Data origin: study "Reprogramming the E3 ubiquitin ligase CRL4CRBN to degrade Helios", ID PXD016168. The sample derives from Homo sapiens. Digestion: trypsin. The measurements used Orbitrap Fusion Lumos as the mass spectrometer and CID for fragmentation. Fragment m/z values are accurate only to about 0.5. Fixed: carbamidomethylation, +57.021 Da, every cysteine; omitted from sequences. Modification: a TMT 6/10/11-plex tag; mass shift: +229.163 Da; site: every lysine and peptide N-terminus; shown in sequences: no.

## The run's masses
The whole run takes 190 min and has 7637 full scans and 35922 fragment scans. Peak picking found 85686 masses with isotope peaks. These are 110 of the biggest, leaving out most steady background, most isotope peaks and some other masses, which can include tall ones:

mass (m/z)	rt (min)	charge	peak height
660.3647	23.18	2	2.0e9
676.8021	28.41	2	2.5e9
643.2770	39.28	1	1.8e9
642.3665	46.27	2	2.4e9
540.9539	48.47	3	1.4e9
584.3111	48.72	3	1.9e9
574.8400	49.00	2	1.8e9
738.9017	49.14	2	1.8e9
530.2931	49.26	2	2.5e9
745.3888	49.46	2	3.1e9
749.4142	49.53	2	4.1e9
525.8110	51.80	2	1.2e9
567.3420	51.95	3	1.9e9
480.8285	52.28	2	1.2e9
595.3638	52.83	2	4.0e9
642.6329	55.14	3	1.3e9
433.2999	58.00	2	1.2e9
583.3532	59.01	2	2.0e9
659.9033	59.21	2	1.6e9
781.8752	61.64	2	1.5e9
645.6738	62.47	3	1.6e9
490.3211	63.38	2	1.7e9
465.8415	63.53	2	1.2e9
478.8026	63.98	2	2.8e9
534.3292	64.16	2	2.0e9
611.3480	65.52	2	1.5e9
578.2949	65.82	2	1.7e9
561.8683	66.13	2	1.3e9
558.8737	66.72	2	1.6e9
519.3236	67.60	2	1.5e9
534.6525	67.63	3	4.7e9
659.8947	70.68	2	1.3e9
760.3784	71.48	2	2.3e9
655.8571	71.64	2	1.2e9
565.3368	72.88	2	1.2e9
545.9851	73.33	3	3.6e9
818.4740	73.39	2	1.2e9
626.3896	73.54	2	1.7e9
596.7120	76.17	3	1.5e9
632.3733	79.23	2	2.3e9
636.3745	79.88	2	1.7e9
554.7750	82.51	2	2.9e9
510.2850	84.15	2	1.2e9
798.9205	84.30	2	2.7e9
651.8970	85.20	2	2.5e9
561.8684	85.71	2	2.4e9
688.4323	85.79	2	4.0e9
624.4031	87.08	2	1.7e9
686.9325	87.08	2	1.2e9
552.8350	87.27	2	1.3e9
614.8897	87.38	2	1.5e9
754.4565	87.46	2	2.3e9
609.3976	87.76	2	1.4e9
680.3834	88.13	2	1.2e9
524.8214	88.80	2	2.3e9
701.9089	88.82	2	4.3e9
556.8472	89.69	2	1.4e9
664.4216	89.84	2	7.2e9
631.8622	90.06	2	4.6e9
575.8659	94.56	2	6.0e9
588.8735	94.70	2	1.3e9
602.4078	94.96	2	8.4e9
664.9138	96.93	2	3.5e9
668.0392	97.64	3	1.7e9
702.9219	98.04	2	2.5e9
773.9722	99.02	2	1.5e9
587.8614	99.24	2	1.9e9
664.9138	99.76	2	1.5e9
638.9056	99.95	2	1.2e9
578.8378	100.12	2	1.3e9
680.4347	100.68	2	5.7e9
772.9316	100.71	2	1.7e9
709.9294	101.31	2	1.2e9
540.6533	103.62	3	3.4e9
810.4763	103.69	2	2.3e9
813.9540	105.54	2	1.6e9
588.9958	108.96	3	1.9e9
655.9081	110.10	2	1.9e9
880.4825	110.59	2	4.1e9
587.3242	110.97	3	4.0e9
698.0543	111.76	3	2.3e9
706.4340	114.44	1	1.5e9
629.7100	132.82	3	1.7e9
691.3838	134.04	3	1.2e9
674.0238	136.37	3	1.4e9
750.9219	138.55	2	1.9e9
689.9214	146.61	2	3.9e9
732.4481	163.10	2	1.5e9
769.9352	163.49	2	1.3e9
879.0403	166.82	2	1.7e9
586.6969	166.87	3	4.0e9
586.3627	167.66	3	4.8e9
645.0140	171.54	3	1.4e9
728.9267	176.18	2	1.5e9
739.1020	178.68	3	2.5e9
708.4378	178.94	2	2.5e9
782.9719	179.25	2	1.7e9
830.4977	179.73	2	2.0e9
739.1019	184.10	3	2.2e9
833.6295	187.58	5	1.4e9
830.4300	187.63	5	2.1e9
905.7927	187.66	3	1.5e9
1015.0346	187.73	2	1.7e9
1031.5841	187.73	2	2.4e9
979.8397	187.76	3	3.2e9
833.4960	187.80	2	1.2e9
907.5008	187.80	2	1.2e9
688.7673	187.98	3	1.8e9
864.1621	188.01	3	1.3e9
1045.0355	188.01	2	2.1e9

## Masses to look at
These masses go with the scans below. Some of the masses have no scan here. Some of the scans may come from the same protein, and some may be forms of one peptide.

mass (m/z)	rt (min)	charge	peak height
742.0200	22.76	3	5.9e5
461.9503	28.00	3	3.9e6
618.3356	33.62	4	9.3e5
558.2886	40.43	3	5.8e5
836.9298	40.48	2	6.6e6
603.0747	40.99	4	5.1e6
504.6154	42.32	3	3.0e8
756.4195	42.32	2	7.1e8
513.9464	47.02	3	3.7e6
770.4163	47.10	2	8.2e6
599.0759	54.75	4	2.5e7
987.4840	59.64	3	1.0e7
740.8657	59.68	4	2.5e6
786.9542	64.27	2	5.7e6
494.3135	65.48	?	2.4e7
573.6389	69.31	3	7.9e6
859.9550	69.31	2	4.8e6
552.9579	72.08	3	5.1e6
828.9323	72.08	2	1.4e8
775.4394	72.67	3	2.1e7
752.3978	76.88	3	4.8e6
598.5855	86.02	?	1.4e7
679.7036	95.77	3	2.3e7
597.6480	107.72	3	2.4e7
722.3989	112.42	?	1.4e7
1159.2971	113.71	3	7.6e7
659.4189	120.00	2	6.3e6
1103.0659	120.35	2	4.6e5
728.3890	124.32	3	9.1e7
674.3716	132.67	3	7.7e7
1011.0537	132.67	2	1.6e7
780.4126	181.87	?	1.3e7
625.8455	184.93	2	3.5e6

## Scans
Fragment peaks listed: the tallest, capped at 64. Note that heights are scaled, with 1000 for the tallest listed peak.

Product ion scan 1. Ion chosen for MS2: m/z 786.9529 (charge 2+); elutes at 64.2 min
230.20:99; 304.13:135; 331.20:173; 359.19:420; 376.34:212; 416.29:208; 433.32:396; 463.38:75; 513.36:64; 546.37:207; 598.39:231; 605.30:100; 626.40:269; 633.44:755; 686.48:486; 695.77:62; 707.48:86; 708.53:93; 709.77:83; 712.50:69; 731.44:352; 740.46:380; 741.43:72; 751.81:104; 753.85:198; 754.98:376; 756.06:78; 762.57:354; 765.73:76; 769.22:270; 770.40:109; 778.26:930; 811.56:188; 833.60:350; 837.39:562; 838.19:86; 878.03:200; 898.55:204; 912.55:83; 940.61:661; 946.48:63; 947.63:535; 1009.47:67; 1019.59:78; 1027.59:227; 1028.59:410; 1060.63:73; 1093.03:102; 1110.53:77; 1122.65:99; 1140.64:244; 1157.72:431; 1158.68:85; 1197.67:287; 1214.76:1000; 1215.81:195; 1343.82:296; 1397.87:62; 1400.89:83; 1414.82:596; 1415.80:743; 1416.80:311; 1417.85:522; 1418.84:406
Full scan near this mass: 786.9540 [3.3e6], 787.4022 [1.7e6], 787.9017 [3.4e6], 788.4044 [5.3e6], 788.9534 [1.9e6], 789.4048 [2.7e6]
Possible peptides:
1. EGPINAESLGK [0.99]
Source protein: SUN domain-containing ossification factor (SUCO, Q9UBS9)
Peak identities:
331.20 → a1
359.19 → b1
376.34 → y1
416.29 → b2
433.32 → y2
513.36 → b3
546.37 → y3
598.39 → a4
626.40 → b4
633.44 → y4
712.50 → a5
740.46 → b5
741.43 → b5 M+1
762.57 → y5
778.26 → precursor-18(2+)
811.56 → b6
833.60 → y6
912.55 → a7
940.61 → b7
947.63 → y7
1009.47 → b8-18
1027.59 → b8
1060.63 → y8
1122.65 → b9-18
1140.64 → b9
1157.72 → y9
1158.68 → y9 M+1
1197.67 → b10
1214.76 → y10
1215.81 → y10 M+1

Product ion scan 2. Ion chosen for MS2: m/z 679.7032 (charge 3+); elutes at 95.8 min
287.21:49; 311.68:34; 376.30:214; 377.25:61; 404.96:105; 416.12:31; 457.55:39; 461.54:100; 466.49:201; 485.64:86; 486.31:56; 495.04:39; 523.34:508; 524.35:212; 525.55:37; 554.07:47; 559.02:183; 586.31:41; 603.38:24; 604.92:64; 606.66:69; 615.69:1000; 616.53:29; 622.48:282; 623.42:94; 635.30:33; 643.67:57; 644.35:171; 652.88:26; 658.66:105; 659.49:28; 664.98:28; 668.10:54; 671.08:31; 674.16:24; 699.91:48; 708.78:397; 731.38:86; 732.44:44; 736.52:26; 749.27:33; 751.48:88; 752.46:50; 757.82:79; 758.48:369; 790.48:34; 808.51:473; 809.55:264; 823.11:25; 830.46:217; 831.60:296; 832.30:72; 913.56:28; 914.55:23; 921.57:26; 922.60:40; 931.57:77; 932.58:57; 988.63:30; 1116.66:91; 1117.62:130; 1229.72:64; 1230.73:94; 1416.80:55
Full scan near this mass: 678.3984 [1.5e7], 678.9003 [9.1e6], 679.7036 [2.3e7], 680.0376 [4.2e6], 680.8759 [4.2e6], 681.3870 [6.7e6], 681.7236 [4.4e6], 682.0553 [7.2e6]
Possible peptides:
1. DGSLEVTGQLGEVM(ox)K [0.99]
Source protein: Lon protease homolog, mitochondrial (LONP1, P36776)
Peak identities:
311.68 → y3(2+)
376.30 → y1
377.25 → y1 M+1
404.96 → y5(2+)
461.54 → y6(2+)
466.49 → b7(2+)
495.04 → b8(2+)
523.34 → y2
524.35 → y2 M+1
554.07 → y8(2+)
559.02 → b9(2+)
615.69 → b10(2+)
622.48 → y3
623.42 → y3 M+1
708.78 → b12(2+)
731.38 → b5
732.44 → b5 M+1
751.48 → y4
752.46 → y4 M+1
790.48 → y5-18
808.51 → y5
809.55 → y5 M+1
830.46 → b6
831.60 → b14(2+)
913.56 → b7-18
921.57 → y6
931.57 → b7
932.58 → b7 M+1
988.63 → b8
1116.66 → b9
1229.72 → b10

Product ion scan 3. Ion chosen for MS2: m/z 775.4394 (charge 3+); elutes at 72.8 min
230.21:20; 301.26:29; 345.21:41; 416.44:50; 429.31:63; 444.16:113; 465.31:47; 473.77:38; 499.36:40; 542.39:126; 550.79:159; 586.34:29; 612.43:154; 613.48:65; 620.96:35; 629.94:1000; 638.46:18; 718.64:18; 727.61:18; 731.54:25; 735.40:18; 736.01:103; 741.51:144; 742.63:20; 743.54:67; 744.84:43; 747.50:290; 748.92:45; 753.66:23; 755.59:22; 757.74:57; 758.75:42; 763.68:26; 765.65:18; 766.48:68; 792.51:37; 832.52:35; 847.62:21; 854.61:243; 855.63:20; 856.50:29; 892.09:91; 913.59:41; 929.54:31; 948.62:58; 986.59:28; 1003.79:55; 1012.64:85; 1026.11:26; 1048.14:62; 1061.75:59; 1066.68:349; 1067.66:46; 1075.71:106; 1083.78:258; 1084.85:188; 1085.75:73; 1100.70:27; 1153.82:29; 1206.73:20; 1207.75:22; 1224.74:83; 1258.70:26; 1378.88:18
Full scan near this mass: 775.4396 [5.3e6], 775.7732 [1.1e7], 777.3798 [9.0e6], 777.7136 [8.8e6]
Possible peptides:
1. AQLAQLPDSAPGPPPRPQVR [0.99]
Source protein: Carabin (TBC1D10C, Q8IV04)
Peak identities:
301.26 → b1
429.31 → b2
499.36 → y4
542.39 → b3
550.79 → y10(2+)
586.34 → y11(2+)
620.96 → y12-18(2+)
629.94 → y12(2+)
736.01 → y14(2+)
741.51 → b5
742.63 → b5 M+1
792.51 → y15(2+)
832.52 → y7-17
847.62 → y16-18(2+)
854.61 → b6
855.63 → b6 M+1
856.50 → y16(2+)
892.09 → y17(2+)
913.59 → b16(2+)
948.62 → y18(2+)
986.59 → y9-17
1012.64 → y19(2+)
1026.11 → b18(2+)
1066.68 → b8
1067.66 → b8 M+1
1075.71 → b19(2+)
1100.70 → y10
1153.82 → b9
1206.73 → b10-18
1207.75 → b10-17
1224.74 → b10
1258.70 → y12
1378.88 → b12

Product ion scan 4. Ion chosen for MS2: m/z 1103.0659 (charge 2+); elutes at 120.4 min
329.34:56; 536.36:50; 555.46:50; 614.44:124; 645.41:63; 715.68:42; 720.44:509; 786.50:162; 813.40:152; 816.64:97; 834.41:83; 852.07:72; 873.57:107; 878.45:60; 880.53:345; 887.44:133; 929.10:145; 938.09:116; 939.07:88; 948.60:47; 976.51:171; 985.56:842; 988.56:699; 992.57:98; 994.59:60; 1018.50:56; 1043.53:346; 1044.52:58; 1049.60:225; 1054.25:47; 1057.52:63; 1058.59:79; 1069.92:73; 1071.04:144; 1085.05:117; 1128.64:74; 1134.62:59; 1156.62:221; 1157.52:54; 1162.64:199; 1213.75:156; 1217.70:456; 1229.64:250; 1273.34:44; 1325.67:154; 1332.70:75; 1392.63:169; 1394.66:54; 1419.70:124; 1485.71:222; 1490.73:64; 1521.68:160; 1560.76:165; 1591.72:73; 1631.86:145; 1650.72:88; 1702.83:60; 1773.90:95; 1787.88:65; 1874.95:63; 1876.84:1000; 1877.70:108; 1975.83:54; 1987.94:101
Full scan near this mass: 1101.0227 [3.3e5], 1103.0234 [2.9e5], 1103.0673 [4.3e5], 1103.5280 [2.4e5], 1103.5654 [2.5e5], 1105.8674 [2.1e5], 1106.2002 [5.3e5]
Possible peptides:
1. TSPVTASDPAGPSYAAATLQA [0.98]
Source protein: DNA repair protein XRCC1 (XRCC1, P18887)
Peak identities:
614.44 → b4
645.41 → y7
786.50 → b6
873.57 → b7
878.45 → y9-17
988.56 → b8
992.57 → y10
1049.60 → y11
1057.52 → a9
1128.64 → a10
1156.62 → b10
1157.52 → b10 M+1
1213.75 → b11
1217.70 → y13
1332.70 → y14
1419.70 → y15
1490.73 → y16
1560.76 → b14
1591.72 → y17
1631.86 → b15
1702.83 → b16
1773.90 → b17
1787.88 → y19
1987.94 → b19

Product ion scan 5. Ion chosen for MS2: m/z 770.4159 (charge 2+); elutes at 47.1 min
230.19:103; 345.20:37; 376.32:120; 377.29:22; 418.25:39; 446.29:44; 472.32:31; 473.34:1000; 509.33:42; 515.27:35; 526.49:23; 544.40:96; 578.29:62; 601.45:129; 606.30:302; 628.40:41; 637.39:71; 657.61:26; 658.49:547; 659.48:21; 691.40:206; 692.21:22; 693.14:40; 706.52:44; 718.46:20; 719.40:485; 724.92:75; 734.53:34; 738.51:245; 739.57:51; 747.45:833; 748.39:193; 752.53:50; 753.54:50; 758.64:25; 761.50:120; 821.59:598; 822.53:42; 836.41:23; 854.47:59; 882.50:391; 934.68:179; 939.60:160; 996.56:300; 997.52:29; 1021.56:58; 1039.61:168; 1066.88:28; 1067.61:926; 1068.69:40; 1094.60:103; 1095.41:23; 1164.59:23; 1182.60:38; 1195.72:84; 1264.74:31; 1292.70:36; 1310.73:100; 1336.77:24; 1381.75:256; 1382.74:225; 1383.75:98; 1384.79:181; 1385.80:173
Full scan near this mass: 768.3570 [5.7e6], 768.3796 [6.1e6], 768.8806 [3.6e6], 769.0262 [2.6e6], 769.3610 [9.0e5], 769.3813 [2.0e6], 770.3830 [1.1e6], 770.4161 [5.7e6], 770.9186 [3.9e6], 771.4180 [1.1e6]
Possible peptides:
1. S(fo)TCIYGGAPK [0.90]
Source protein: Probable ATP-dependent RNA helicase DDX17 (DDX17, Q92841) (or a close relative)
Peak identities:
345.20 → b1
376.32 → y1
377.29 → y1 M+1
418.25 → a2
446.29 → b2
473.34 → y2
526.49 → y3-18
544.40 → y3
578.29 → a3
601.45 → y4
606.30 → b3
658.49 → y5
659.48 → y5 M+1
691.40 → a4
719.40 → b4
761.50 → precursor-18(2+)
821.59 → y6
822.53 → y6 M+1
854.47 → a5
882.50 → b5
934.68 → y7
939.60 → b6
996.56 → b7
997.52 → b7 M+1
1039.61 → a8
1067.61 → b8
1068.69 → b8 M+1
1094.60 → y8
1095.41 → y8 M+1
1164.59 → b9
1195.72 → y9

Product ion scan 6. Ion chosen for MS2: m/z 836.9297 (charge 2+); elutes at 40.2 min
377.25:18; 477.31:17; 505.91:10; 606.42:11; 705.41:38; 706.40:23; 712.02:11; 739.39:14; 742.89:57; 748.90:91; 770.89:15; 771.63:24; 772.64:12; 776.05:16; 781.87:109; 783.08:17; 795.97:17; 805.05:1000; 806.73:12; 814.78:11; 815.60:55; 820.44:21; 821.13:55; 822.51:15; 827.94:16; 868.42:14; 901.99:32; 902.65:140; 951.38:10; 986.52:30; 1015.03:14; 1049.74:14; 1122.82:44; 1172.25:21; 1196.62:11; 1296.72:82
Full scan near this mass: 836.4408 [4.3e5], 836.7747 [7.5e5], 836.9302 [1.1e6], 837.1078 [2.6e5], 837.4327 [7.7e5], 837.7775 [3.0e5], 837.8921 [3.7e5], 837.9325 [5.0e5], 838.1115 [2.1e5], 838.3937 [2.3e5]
Possible peptides:
1. M(ox)PTFESEETK [0.99]
Source protein: Striatin-3 (STRN3, Q13033)
Peak identities:
606.42 → y3
705.41 → b4-17
706.40 → b4-17 M+1
1196.62 → b8
1296.72 → y9

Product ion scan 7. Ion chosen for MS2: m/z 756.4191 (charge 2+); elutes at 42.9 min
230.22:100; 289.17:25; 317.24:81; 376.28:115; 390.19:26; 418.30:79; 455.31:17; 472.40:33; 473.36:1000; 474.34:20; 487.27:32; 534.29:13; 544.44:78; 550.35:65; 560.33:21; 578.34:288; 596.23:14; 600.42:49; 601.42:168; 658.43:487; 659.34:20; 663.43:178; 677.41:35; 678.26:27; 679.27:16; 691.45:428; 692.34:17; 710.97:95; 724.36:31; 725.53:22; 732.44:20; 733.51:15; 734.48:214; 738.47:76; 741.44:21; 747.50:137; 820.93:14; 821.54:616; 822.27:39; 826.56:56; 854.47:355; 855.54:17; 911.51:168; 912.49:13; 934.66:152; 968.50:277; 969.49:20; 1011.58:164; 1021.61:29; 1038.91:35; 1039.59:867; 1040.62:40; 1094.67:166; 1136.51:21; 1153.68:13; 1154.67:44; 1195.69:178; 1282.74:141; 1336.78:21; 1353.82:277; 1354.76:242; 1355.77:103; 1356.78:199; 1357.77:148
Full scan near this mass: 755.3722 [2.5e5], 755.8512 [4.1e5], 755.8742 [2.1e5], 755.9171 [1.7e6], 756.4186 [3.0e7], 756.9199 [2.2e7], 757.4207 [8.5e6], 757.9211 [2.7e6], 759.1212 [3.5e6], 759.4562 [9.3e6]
Compared with scan 5, this peptide measures about 27.99 Da lighter. The peaks in common include that scan's y2, y3, y4, y5, y6, y7, y8 and y9. Moved by the same mass: that scan's b1 to 317.24, b2 to 418.30, b3 to 578.34, b4 to 691.45, b5 to 854.47.
Possible peptides:
1. STCIYGGAPK [0.99]
Source protein: Probable ATP-dependent RNA helicase DDX17 (DDX17, Q92841) (or a close relative)
Peak identities:
289.17 → a1
317.24 → b1
376.28 → y1
390.19 → a2
418.30 → b2
473.36 → y2
474.34 → y2 M+1
544.44 → y3
550.35 → a3
560.33 → b3-18
578.34 → b3
601.42 → y4
658.43 → y5
659.34 → y5 M+1
663.43 → a4
691.45 → b4
692.34 → b4 M+1
747.50 → precursor-18(2+)
821.54 → y6
826.56 → a5
854.47 → b5
855.54 → b5 M+1
911.51 → b6
912.49 → b6 M+1
934.66 → y7
968.50 → b7
969.49 → b7 M+1
1011.58 → a8
1021.61 → b8-18
1039.59 → b8
1040.62 → b8 M+1
1094.67 → y8
1136.51 → b9
1195.69 → y9

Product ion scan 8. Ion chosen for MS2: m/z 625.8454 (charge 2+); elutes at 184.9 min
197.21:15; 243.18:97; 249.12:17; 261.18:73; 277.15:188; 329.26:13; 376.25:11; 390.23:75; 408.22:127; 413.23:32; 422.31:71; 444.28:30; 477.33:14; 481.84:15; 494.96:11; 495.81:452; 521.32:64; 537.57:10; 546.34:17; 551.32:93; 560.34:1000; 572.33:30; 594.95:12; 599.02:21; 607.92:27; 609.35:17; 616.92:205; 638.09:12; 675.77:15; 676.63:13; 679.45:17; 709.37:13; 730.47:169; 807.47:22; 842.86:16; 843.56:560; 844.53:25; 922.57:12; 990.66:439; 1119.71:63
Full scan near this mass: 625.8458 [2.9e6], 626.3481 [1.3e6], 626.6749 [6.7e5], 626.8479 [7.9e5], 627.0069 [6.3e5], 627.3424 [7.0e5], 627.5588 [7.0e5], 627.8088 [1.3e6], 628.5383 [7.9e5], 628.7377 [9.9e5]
Possible peptides:
1. VDQGTLFEL [0.99]
Source protein: S-phase kinase-associated protein 1 (SKP1, P63208)
Peak identities:
243.18 → y2-18
261.18 → y2
329.26 → b1
390.23 → y3-18
408.22 → y3
444.28 → b2
521.32 → y4
572.33 → b3
616.92 → precursor-18(2+)
730.47 → b5
807.47 → y7
843.56 → b6
844.53 → b6 M+1
990.66 → b7
1119.71 → b8

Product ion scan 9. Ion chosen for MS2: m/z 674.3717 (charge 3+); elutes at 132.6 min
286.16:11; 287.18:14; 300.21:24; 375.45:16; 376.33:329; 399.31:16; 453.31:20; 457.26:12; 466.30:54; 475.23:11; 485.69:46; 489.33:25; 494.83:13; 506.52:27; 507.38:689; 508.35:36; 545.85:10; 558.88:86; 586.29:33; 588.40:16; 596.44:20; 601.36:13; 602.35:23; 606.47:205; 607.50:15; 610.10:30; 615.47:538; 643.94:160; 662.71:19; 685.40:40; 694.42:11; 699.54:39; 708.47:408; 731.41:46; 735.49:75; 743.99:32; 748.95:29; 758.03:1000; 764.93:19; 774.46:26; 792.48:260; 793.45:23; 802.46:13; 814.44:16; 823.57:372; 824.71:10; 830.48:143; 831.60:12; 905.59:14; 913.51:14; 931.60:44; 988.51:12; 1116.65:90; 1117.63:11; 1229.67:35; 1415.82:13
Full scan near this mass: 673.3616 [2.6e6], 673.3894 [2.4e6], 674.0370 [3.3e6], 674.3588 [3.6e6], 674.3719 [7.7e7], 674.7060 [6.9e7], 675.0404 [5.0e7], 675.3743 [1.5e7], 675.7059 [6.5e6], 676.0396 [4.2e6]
Against scan 2, the neutral mass is about 15.99 Da lighter. Shared peaks include scan 2's b7, b7(2+), b9, b9(2+), b10, b10(2+), b12(2+) and y1. Moved by the same mass, divided by the ion's charge: scan 2's b14(2+) to 823.57, y2 to 507.38, y3 to 606.47, y4 to 735.49, y5 to 792.48.
Possible peptides:
1. DGSLEVTGQLGEVMK [0.99]
Source protein: Lon protease homolog, mitochondrial (LONP1, P36776)
Peak identities:
376.33 → y1
466.30 → b7(2+)
507.38 → y2
558.88 → b9(2+)
602.35 → b4
606.47 → y3
607.50 → y3 M+1
615.47 → b10(2+)
643.94 → b11(2+)
699.54 → b12-18(2+)
708.47 → b12(2+)
731.41 → b5
735.49 → y4
748.95 → b13-18(2+)
758.03 → b13(2+)
774.46 → y5-18
792.48 → y5
793.45 → y5 M+1
823.57 → b14(2+)
830.48 → b6
831.60 → b6 M+1
931.60 → b7
1116.65 → b9
1117.63 → b9 M+1
1229.67 → b10
1415.82 → b12

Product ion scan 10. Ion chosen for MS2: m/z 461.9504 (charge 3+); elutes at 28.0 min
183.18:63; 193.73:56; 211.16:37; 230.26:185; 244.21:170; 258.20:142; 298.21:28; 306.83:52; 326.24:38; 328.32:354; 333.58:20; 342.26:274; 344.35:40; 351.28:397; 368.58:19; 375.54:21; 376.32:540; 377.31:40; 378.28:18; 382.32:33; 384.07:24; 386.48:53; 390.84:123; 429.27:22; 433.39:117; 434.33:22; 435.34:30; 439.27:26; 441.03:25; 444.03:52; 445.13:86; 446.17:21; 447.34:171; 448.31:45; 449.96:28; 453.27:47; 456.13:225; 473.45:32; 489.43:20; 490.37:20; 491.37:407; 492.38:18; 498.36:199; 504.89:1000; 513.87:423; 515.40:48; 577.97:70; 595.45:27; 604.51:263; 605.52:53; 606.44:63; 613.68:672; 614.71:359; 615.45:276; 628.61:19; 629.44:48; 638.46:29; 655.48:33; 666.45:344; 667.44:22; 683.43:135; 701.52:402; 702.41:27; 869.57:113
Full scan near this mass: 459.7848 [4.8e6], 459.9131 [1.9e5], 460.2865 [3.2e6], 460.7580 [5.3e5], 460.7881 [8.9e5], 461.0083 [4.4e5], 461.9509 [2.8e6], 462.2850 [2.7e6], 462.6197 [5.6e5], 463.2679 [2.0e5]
Possible peptides:
1. REPAPLDK [0.99]
Source protein: Genetic suppressor element 1 (GSE1, Q14687)
Peak identities:
193.73 → b1(2+)
258.20 → b2(2+)
342.26 → b4(2+) or y4-18(2+)
351.28 → y4(2+)
376.32 → y1
377.31 → y1 M+1
390.84 → b5(2+)
435.34 → y6(2+)
447.34 → b6(2+)
456.13 → precursor-18(3+)
491.37 → y2
492.38 → y2 M+1
498.36 → b2-17
504.89 → b7(2+)
515.40 → b2
604.51 → y3
605.52 → y3 M+1
683.43 → b4
701.52 → y4
702.41 → y4 M+1
869.57 → y6

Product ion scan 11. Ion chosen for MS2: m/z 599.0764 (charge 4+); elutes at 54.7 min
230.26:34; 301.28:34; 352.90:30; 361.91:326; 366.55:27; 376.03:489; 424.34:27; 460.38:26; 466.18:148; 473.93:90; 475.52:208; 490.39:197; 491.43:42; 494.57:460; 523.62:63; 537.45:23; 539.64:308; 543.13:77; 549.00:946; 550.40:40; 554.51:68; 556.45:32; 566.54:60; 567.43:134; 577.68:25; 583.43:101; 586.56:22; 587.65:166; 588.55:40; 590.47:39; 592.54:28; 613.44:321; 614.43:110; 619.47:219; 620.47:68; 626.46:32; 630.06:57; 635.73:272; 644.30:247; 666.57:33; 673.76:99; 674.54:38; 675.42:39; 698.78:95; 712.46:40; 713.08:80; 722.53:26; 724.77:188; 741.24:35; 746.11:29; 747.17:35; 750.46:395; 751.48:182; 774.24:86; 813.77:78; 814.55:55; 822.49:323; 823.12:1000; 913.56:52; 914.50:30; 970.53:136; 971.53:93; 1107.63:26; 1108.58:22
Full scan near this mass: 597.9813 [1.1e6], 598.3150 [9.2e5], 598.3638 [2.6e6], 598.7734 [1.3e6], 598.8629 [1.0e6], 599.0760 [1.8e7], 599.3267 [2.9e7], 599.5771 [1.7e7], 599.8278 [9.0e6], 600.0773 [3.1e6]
Possible peptides:
1. APTGGHPVVQLHGYMENK [0.99]
Source protein: Nuclear factor of activated T-cells, cytoplasmic 2 (NFATC2, Q13469)
Peak identities:
301.28 → b1
376.03 → b6(2+) or y4(2+)
424.34 → b7(2+)
473.93 → b8(2+)
475.52 → b12(3+)
490.39 → y2
491.43 → y2 M+1
494.57 → b13(3+)
549.00 → y12(3+) or b14(3+)
556.45 → b4
587.65 → b10(2+)
613.44 → b5
614.43 → b5 M+1
619.47 → y3
620.47 → y3 M+1
635.73 → b16(3+) or b11-17(2+)
644.30 → b11(2+)
673.76 → b17(3+)
698.78 → y17(3+)
712.46 → b12(2+)
724.77 → y10(2+)
750.46 → y4 or b6
774.24 → y11(2+)
822.49 → y12(2+) or b14(2+)
913.56 → y5
914.50 → y5 M+1
970.53 → y6
971.53 → y6 M+1
1107.63 → y7
1108.58 → y7 M+1

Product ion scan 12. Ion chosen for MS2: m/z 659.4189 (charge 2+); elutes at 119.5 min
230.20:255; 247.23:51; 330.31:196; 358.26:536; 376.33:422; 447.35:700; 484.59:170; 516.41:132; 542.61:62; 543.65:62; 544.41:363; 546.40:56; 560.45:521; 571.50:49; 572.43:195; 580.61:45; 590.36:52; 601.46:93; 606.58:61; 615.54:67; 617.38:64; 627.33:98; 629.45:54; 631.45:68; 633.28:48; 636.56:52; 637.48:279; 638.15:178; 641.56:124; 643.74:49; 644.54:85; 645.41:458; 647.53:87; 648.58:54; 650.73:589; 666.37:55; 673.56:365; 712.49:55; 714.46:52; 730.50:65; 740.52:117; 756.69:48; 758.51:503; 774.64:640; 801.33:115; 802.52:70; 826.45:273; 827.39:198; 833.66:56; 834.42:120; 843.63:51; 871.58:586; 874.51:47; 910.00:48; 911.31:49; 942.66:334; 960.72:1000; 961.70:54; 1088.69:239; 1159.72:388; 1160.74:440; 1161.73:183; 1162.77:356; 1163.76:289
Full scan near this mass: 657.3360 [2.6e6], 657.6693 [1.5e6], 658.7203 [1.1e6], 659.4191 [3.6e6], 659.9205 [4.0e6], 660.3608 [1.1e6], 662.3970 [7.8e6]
Possible peptides:
1. QWTLIAK [0.99]
Source protein: Myb-related protein B (MYBL2, P10244)
Peak identities:
330.31 → a1
358.26 → b1
376.33 → y1
447.35 → y2
516.41 → a2
544.41 → b2
560.45 → y3
617.38 → a3
627.33 → b3-18
645.41 → b3
650.73 → precursor-18(2+)
673.56 → y4
730.50 → a4
740.52 → b4-18
756.69 → y5-18
758.51 → b4
774.64 → y5
843.63 → a5
871.58 → b5
942.66 → b6
960.72 → y6
961.70 → y6 M+1

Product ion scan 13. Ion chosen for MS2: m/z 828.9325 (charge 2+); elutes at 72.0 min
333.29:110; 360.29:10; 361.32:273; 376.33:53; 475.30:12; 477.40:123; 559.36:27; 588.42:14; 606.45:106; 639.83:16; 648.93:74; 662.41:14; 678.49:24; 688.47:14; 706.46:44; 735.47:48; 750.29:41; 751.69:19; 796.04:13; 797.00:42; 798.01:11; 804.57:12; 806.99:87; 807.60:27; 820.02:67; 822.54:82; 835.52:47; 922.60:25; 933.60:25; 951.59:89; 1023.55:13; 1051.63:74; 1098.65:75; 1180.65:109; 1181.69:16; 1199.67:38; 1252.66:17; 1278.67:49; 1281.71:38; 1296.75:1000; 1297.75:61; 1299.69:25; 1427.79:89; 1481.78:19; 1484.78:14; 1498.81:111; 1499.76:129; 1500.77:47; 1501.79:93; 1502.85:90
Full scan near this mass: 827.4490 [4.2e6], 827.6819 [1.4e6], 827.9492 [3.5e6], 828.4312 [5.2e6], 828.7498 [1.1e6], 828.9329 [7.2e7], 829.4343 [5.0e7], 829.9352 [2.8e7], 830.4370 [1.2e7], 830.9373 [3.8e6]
Compared with scan 6, the neutral mass is about 15.99 Da lighter. Shared peaks include that scan's y3 and y9. Shifted by that mass: that scan's b8 to 1180.65.
Possible peptides:
1. MPTFESEETK [0.99]
Source protein: Striatin-3 (STRN3, Q13033)
Peak identities:
333.29 → a1
361.32 → b1
376.33 → y1
477.40 → y2
559.36 → b3
606.45 → y3
648.93 → y9(2+)
678.49 → a4
688.47 → b4-18
706.46 → b4
735.47 → y4
807.60 → a5
820.02 → precursor-18(2+)
822.54 → y5
835.52 → b5
922.60 → b6
933.60 → y6-18
951.59 → y6
1051.63 → b7
1098.65 → y7
1180.65 → b8
1199.67 → y8
1278.67 → y9-18
1281.71 → b9
1296.75 → y9
1297.75 → y9 M+1

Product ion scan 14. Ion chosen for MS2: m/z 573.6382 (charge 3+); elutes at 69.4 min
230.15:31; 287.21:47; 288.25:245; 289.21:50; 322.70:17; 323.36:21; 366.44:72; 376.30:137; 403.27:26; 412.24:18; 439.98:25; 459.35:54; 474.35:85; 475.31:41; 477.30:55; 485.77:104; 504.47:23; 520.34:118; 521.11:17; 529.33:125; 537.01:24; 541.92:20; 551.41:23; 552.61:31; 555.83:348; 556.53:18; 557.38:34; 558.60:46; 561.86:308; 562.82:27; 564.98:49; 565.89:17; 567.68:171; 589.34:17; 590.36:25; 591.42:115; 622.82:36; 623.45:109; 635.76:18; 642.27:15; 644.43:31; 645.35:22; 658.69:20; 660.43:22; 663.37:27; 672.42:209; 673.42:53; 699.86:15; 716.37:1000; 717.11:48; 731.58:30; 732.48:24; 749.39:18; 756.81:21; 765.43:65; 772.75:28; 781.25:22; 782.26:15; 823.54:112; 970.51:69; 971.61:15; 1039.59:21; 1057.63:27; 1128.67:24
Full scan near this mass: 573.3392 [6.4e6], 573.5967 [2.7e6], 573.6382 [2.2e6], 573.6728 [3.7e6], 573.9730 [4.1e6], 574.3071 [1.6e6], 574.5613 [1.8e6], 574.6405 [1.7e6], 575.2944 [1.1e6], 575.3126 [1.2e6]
Possible peptides:
1. DEVSYFSANTK [0.99]
Source protein: Inactive phospholipase C-like protein 1 (PLCL1, Q15111)
Peak identities:
376.30 → y1
403.27 → b5-18(2+)
459.35 → y2-18
474.35 → b2
485.77 → b6(2+)
520.34 → b7-18(2+)
529.33 → b7(2+)
555.83 → b8-18(2+)
567.68 → precursor-18(3+)
591.42 → y3
623.45 → y9(2+)
644.43 → y4-18
660.43 → b4
663.37 → b10-18(2+)
672.42 → b10(2+)
823.54 → b5
970.51 → b6
971.61 → b6 M+1
1039.59 → b7-18
1057.63 → b7

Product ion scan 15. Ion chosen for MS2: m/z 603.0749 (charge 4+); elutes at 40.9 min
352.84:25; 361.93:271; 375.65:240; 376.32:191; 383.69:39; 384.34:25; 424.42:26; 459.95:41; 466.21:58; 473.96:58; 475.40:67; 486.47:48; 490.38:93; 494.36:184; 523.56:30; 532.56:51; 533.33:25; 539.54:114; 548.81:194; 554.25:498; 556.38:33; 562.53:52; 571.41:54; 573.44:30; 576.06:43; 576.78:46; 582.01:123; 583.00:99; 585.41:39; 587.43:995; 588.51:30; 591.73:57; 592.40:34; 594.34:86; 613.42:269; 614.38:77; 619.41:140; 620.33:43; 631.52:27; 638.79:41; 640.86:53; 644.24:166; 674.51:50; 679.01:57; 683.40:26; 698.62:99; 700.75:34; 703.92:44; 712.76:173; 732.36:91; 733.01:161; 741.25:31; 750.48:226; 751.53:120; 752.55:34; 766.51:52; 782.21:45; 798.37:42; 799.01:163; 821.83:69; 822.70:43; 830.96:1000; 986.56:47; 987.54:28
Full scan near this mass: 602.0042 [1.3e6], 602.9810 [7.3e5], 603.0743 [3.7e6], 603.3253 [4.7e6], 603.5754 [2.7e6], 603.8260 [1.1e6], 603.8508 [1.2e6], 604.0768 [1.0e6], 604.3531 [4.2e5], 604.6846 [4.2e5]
Compared with scan 11, this peptide measures about 15.99 Da heavier. The peaks in common include that scan's b4, b5, b10(2+), b11(2+), b12(2+), y2 and y3. Moved by the same mass: that scan's y6 to 986.56.
Possible peptides:
1. APTGGHPVVQLHGYM(ox)ENK [0.99]
Source protein: Nuclear factor of activated T-cells, cytoplasmic 2 (NFATC2, Q13469)
Peak identities:
376.32 → y1
490.38 → y2
548.81 → b14(3+)
554.25 → y12(3+)
556.38 → b4
587.43 → b10(2+)
613.42 → b5
614.38 → b5 M+1
619.41 → y3
620.33 → y3 M+1
644.24 → b11(2+)
712.76 → b12(2+)
750.48 → b6
751.53 → b6 M+1
766.51 → y4
986.56 → y6
987.54 → y6 M+1

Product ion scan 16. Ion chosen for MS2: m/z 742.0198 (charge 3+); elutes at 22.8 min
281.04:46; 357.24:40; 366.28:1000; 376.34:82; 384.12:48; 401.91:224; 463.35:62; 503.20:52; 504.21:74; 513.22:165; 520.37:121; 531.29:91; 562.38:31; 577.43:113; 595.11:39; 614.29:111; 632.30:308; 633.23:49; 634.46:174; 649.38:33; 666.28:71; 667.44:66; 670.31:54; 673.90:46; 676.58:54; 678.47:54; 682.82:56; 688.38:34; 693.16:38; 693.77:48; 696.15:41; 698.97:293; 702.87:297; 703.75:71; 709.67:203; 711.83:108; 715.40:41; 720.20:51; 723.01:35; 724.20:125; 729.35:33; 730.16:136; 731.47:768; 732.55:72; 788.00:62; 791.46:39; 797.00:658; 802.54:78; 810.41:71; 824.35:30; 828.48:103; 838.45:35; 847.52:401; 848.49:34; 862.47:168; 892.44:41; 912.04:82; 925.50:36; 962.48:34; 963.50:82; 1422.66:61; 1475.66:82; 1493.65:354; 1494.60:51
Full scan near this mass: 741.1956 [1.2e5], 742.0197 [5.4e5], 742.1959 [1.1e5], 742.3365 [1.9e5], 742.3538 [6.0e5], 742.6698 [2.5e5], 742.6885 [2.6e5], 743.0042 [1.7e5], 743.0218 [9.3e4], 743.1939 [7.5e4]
Possible peptides: no reliable match

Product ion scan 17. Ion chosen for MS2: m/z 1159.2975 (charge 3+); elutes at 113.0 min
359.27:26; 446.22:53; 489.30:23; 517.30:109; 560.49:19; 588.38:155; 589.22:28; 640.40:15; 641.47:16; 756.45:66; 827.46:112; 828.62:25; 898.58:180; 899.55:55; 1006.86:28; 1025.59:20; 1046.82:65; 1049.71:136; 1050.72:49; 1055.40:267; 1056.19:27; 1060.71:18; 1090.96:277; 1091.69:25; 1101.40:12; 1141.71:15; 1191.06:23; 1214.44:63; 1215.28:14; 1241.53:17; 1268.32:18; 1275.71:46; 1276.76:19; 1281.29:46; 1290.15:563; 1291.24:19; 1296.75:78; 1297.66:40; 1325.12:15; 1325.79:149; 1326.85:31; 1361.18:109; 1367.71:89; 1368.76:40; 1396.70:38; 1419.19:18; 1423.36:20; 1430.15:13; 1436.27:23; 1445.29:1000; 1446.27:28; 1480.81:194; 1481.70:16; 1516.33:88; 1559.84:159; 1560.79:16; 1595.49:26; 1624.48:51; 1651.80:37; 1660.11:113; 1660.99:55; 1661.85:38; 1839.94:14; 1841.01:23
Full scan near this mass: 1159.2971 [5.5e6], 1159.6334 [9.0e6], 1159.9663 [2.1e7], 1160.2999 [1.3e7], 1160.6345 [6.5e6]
Possible peptides:
1. ESAAPAAAPTAEAPPPSVVTRPEPQALPSPAIR [0.99]
Source protein: Probable ATP-dependent RNA helicase DDX17 (DDX17, Q92841)
Peak identities:
446.22 → b2
489.30 → a3
517.30 → b3
588.38 → b4
589.22 → b4 M+1
640.40 → y6
756.45 → b6
827.46 → b7
828.62 → b7 M+1
898.58 → b8
899.55 → b8 M+1
1006.86 → y19(2+)
1049.71 → y10
1050.72 → y10 M+1
1055.40 → y20(2+)
1090.96 → y21(2+)
1214.44 → b23(2+)
1275.71 → y12
1276.76 → y12 M+1
1290.15 → y25(2+)
1296.75 → b12
1297.66 → b12 M+1
1361.18 → y27(2+)
1367.71 → b13
1368.76 → b13 M+1

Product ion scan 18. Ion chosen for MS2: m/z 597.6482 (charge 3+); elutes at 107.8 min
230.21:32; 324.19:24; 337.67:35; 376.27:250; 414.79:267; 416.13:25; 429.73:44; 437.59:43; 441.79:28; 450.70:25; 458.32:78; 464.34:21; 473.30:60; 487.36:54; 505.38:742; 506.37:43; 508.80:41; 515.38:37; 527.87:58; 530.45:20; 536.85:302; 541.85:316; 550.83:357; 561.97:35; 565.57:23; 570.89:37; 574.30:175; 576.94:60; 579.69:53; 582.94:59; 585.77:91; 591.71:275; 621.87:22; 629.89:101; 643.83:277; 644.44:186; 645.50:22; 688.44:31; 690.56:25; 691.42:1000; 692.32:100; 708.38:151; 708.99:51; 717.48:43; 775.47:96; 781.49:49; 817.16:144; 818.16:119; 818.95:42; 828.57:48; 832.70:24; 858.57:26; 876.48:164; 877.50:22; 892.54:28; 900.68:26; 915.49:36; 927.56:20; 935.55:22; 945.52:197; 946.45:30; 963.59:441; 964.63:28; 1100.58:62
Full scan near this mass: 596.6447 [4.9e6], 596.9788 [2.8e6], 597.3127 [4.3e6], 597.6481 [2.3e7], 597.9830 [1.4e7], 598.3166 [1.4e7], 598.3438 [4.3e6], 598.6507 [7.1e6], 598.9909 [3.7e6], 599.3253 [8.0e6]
Possible peptides:
1. WVEMTSHWEK [0.99]
Source protein: Carabin (TBC1D10C, Q8IV04)
Peak identities:
376.27 → y1
414.79 → y4(2+)
458.32 → y5(2+)
505.38 → y2
506.37 → y2 M+1
508.80 → y6(2+)
515.38 → b2
541.85 → b7-18(2+)
550.83 → b7(2+)
574.30 → y7(2+)
591.71 → precursor-18(3+)
629.89 → y8-18(2+)
643.83 → b8(2+)
644.44 → b3
645.50 → b3 M+1
688.44 → y9(2+)
691.42 → y3
692.32 → y3 M+1
708.38 → b9(2+)
775.47 → b4
828.57 → y4
876.48 → b5
877.50 → b5 M+1
915.49 → y5
945.52 → b6-18
946.45 → b6-18 M+1
963.59 → b6
964.63 → b6 M+1
1100.58 → b7

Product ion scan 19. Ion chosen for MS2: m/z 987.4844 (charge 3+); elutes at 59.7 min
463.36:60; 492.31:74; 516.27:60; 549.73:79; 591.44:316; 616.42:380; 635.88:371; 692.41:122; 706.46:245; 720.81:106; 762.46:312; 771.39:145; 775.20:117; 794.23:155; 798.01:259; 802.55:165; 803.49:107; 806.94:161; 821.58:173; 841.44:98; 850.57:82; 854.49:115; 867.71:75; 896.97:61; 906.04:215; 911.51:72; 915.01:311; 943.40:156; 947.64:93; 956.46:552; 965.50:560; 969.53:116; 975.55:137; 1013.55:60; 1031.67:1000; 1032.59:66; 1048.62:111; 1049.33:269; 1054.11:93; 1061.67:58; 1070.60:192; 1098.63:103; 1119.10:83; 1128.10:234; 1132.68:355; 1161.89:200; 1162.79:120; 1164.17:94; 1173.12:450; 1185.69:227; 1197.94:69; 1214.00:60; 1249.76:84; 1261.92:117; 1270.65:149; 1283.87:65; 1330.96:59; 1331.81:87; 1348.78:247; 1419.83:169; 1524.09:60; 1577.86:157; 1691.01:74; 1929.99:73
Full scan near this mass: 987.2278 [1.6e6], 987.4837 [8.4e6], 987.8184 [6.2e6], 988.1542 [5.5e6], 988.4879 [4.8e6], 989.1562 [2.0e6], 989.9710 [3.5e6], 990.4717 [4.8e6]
Possible peptides:
1. AVTDTHEN(deam)GDLGTASETPLDDGASK [0.98]
Source protein: Golgi-associated PDZ and coiled-coil motif-containing protein (GOPC, Q9HD26)
Peak identities:
463.36 → y2
492.31 → b7(2+)
549.73 → b8(2+)
591.44 → y4
616.42 → b4
635.88 → b10(2+)
692.41 → b11(2+)
706.46 → y5
720.81 → b12(2+)
762.46 → b13-18(2+)
771.39 → b13(2+)
798.01 → b14-18(2+)
806.94 → b14(2+)
821.58 → y6
841.44 → b15-18(2+)
850.57 → b15(2+)
854.49 → b6
906.04 → b16-18(2+)
915.01 → b16(2+)
956.46 → b17-18(2+)
965.50 → b17(2+)
1013.55 → y8-18
1031.67 → y8
1032.59 → y8 M+1
1054.11 → y19(2+)
1061.67 → b19-18(2+)
1070.60 → b19(2+) or a8
1098.63 → b8
1119.10 → b20-18(2+)
1128.10 → b20(2+)
1132.68 → y9
1164.17 → y21-18(2+)
1173.12 → y21(2+)
1185.69 → b21(2+)
1214.00 → b22(2+)
1249.76 → b23(2+)
1270.65 → b10
1330.96 → y24(2+)
1331.81 → y11-17
1348.78 → y11
1419.83 → y12
1577.86 → y14
1691.01 → y15
1929.99 → b17

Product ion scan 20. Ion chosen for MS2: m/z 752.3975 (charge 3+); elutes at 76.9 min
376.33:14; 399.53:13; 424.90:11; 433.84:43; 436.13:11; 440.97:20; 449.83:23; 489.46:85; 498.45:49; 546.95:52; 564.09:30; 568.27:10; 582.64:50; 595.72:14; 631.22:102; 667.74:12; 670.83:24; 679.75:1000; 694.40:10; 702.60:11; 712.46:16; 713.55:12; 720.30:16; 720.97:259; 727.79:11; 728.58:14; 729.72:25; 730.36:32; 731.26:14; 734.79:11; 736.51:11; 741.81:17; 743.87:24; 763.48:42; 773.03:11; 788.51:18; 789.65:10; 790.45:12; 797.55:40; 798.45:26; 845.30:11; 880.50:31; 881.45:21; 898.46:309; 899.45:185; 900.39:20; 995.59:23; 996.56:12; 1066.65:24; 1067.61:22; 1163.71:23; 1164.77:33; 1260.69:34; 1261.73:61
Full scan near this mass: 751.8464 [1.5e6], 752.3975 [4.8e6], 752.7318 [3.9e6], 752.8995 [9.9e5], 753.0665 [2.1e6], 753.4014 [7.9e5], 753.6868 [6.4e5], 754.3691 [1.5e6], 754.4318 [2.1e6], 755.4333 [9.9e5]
Possible peptides:
1. EHESWPPPPATPGAGGLAVR [0.90]
Source protein: N-acetylglucosamine-1-phosphodiester alpha-N-acetylglucosaminidase (NAGPA, Q9UK23)
Peak identities:
489.46 → b6-18(2+)
546.95 → b7(2+)
582.64 → y13(2+)
631.22 → y14(2+)
679.75 → y15(2+) or b10(2+)
720.97 → b11-18(2+)
763.48 → y16-18(2+)
797.55 → y9
798.45 → y9 M+1
898.46 → b5 or y10
995.59 → b6
996.56 → b6 M+1
1066.65 → y12
1163.71 → y13
1260.69 → y14

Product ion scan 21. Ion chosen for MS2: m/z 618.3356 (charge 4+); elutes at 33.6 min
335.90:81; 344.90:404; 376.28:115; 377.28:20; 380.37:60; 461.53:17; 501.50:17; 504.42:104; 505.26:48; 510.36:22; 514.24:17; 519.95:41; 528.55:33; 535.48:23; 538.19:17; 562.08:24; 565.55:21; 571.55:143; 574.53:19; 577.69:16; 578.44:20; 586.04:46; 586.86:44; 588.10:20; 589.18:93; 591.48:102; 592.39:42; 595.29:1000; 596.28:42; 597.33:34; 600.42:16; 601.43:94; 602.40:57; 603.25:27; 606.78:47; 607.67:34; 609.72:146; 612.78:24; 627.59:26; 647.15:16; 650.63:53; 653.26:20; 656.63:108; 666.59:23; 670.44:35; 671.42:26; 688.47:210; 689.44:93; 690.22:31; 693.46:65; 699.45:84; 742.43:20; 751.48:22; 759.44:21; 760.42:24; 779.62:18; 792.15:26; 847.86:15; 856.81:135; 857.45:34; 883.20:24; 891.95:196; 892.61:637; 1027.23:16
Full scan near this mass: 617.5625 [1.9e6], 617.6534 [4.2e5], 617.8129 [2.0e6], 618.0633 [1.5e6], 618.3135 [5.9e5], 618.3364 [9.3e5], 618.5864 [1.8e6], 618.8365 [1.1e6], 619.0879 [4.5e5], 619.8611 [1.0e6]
Possible peptides:
1. FHSPPDKDEAEAPSQK [0.99]
Source protein: DNA repair protein XRCC1 (XRCC1, P18887)
Peak identities:
344.90 → y4(2+)
376.28 → y1
380.37 → y5(2+)
504.42 → y2
505.26 → y2 M+1
571.55 → b11(3+)
591.48 → y3
592.39 → y3 M+1
595.29 → b12(3+)
601.43 → b3
656.63 → b14(3+)
688.47 → y4
689.44 → y4 M+1
759.44 → y5
792.15 → b10(2+)
856.81 → b11(2+)
891.95 → b12(2+)

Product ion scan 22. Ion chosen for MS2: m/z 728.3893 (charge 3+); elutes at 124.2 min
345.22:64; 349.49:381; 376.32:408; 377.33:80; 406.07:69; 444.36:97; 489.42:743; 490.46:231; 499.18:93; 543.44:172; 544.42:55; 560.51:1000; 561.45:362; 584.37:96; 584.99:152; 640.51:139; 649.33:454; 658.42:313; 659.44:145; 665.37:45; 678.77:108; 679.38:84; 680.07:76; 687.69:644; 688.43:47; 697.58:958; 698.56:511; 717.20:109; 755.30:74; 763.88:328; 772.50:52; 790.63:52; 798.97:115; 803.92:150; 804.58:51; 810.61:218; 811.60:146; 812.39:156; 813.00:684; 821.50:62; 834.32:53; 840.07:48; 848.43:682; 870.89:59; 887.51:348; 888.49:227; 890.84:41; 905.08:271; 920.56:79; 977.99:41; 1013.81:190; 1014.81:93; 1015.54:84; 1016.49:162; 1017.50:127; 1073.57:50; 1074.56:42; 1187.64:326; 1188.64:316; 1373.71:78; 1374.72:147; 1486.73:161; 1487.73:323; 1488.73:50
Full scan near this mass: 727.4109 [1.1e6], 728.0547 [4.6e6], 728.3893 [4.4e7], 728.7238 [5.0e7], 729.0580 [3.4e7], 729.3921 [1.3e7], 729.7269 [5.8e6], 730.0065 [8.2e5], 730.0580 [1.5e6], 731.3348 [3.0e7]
Possible peptides:
1. DVVDNDEGNWLHAIK [0.99]
Source protein: Tetratricopeptide repeat protein 33 (TTC33, Q6PID6)
Peak identities:
345.22 → b1
349.49 → y4(2+)
376.32 → y1
377.33 → y1 M+1
406.07 → y5(2+)
444.36 → b2
489.42 → y2
490.46 → y2 M+1
499.18 → y6(2+)
543.44 → b3
544.42 → b3 M+1
560.51 → y3
561.45 → y3 M+1
584.37 → y8(2+)
649.33 → y9(2+)
658.42 → b4
659.44 → b4 M+1
687.69 → b10(2+)
697.58 → y4
698.56 → y4 M+1
763.88 → y11(2+)
772.50 → b5
810.61 → y5
811.60 → y5 M+1
887.51 → b6
888.49 → b6 M+1
1016.49 → b7
1017.50 → b7 M+1
1073.57 → b8
1074.56 → b8 M+1
1187.64 → b9
1373.71 → b10
1486.73 → b11

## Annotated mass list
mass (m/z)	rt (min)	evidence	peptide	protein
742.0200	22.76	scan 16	unknown	-
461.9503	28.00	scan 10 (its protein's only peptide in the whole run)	REPAPLDK	GSE1 (rests on one peptide)
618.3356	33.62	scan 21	FHSPPDKDEAEAPSQK	XRCC1
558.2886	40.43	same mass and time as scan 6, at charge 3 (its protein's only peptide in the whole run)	M(ox)PTFESEETK	STRN3 (rests on one peptide)
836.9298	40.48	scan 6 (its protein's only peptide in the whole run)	M(ox)PTFESEETK	STRN3 (rests on one peptide)
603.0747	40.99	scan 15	APTGGHPVVQLHGYM(ox)ENK	NFATC2
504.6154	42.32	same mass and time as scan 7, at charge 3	STCIYGGAPK	DDX17 (or a close relative)
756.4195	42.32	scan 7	STCIYGGAPK	DDX17 (or a close relative)
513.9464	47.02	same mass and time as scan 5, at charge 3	S(fo)TCIYGGAPK	DDX17 (or a close relative)
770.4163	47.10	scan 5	S(fo)TCIYGGAPK	DDX17 (or a close relative)
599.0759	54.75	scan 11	APTGGHPVVQLHGYMENK	NFATC2
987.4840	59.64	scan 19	AVTDTHEN(deam)GDLGTASETPLDDGASK	GOPC
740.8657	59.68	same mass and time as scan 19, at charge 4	AVTDTHEN(deam)GDLGTASETPLDDGASK	GOPC
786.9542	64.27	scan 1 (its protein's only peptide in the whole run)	EGPINAESLGK	SUCO (rests on one peptide)
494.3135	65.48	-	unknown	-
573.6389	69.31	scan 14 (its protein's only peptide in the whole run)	DEVSYFSANTK	PLCL1 (rests on one peptide)
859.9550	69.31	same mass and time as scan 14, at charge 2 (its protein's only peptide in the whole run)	DEVSYFSANTK	PLCL1 (rests on one peptide)
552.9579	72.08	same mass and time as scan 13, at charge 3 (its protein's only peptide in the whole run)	MPTFESEETK	STRN3 (rests on one peptide)
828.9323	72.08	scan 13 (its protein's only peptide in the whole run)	MPTFESEETK	STRN3 (rests on one peptide)
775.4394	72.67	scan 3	AQLAQLPDSAPGPPPRPQVR	TBC1D10C
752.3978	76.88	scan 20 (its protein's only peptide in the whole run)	EHESWPPPPATPGAGGLAVR	NAGPA (rests on one peptide)
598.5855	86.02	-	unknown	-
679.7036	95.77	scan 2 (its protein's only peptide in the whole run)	DGSLEVTGQLGEVM(ox)K	LONP1 (rests on one peptide)
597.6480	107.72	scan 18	WVEMTSHWEK	TBC1D10C
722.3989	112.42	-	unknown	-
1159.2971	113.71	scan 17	ESAAPAAAPTAEAPPPSVVTRPEPQALPSPAIR	DDX17
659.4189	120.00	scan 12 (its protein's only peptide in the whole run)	QWTLIAK	MYBL2 (rests on one peptide)
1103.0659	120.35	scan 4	TSPVTASDPAGPSYAAATLQA	XRCC1
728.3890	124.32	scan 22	DVVDNDEGNWLHAIK	TTC33
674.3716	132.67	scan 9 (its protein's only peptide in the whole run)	DGSLEVTGQLGEVMK	LONP1 (rests on one peptide)
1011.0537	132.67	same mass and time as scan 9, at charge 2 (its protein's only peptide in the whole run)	DGSLEVTGQLGEVMK	LONP1 (rests on one peptide)
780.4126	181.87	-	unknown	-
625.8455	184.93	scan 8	VDQGTLFEL	SKP1

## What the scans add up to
- Scans 3 and 18: 2 peptides of Carabin (TBC1D10C, Q8IV04). These scans cover residues 67-76 and 348-367 of its 446 residues.
- Scans 4 and 21: 2 peptides of DNA repair protein XRCC1 (XRCC1, P18887). These scans cover residues 149-164 and 198-218 of its 633 residues.
- Scans 5, 7 and 17: 2 peptides of Probable ATP-dependent RNA helicase DDX17 (DDX17, Q92841). These scans cover residues 36-68 and 275-284 of its 729 residues. 1 of the peptides could also come from a close relative.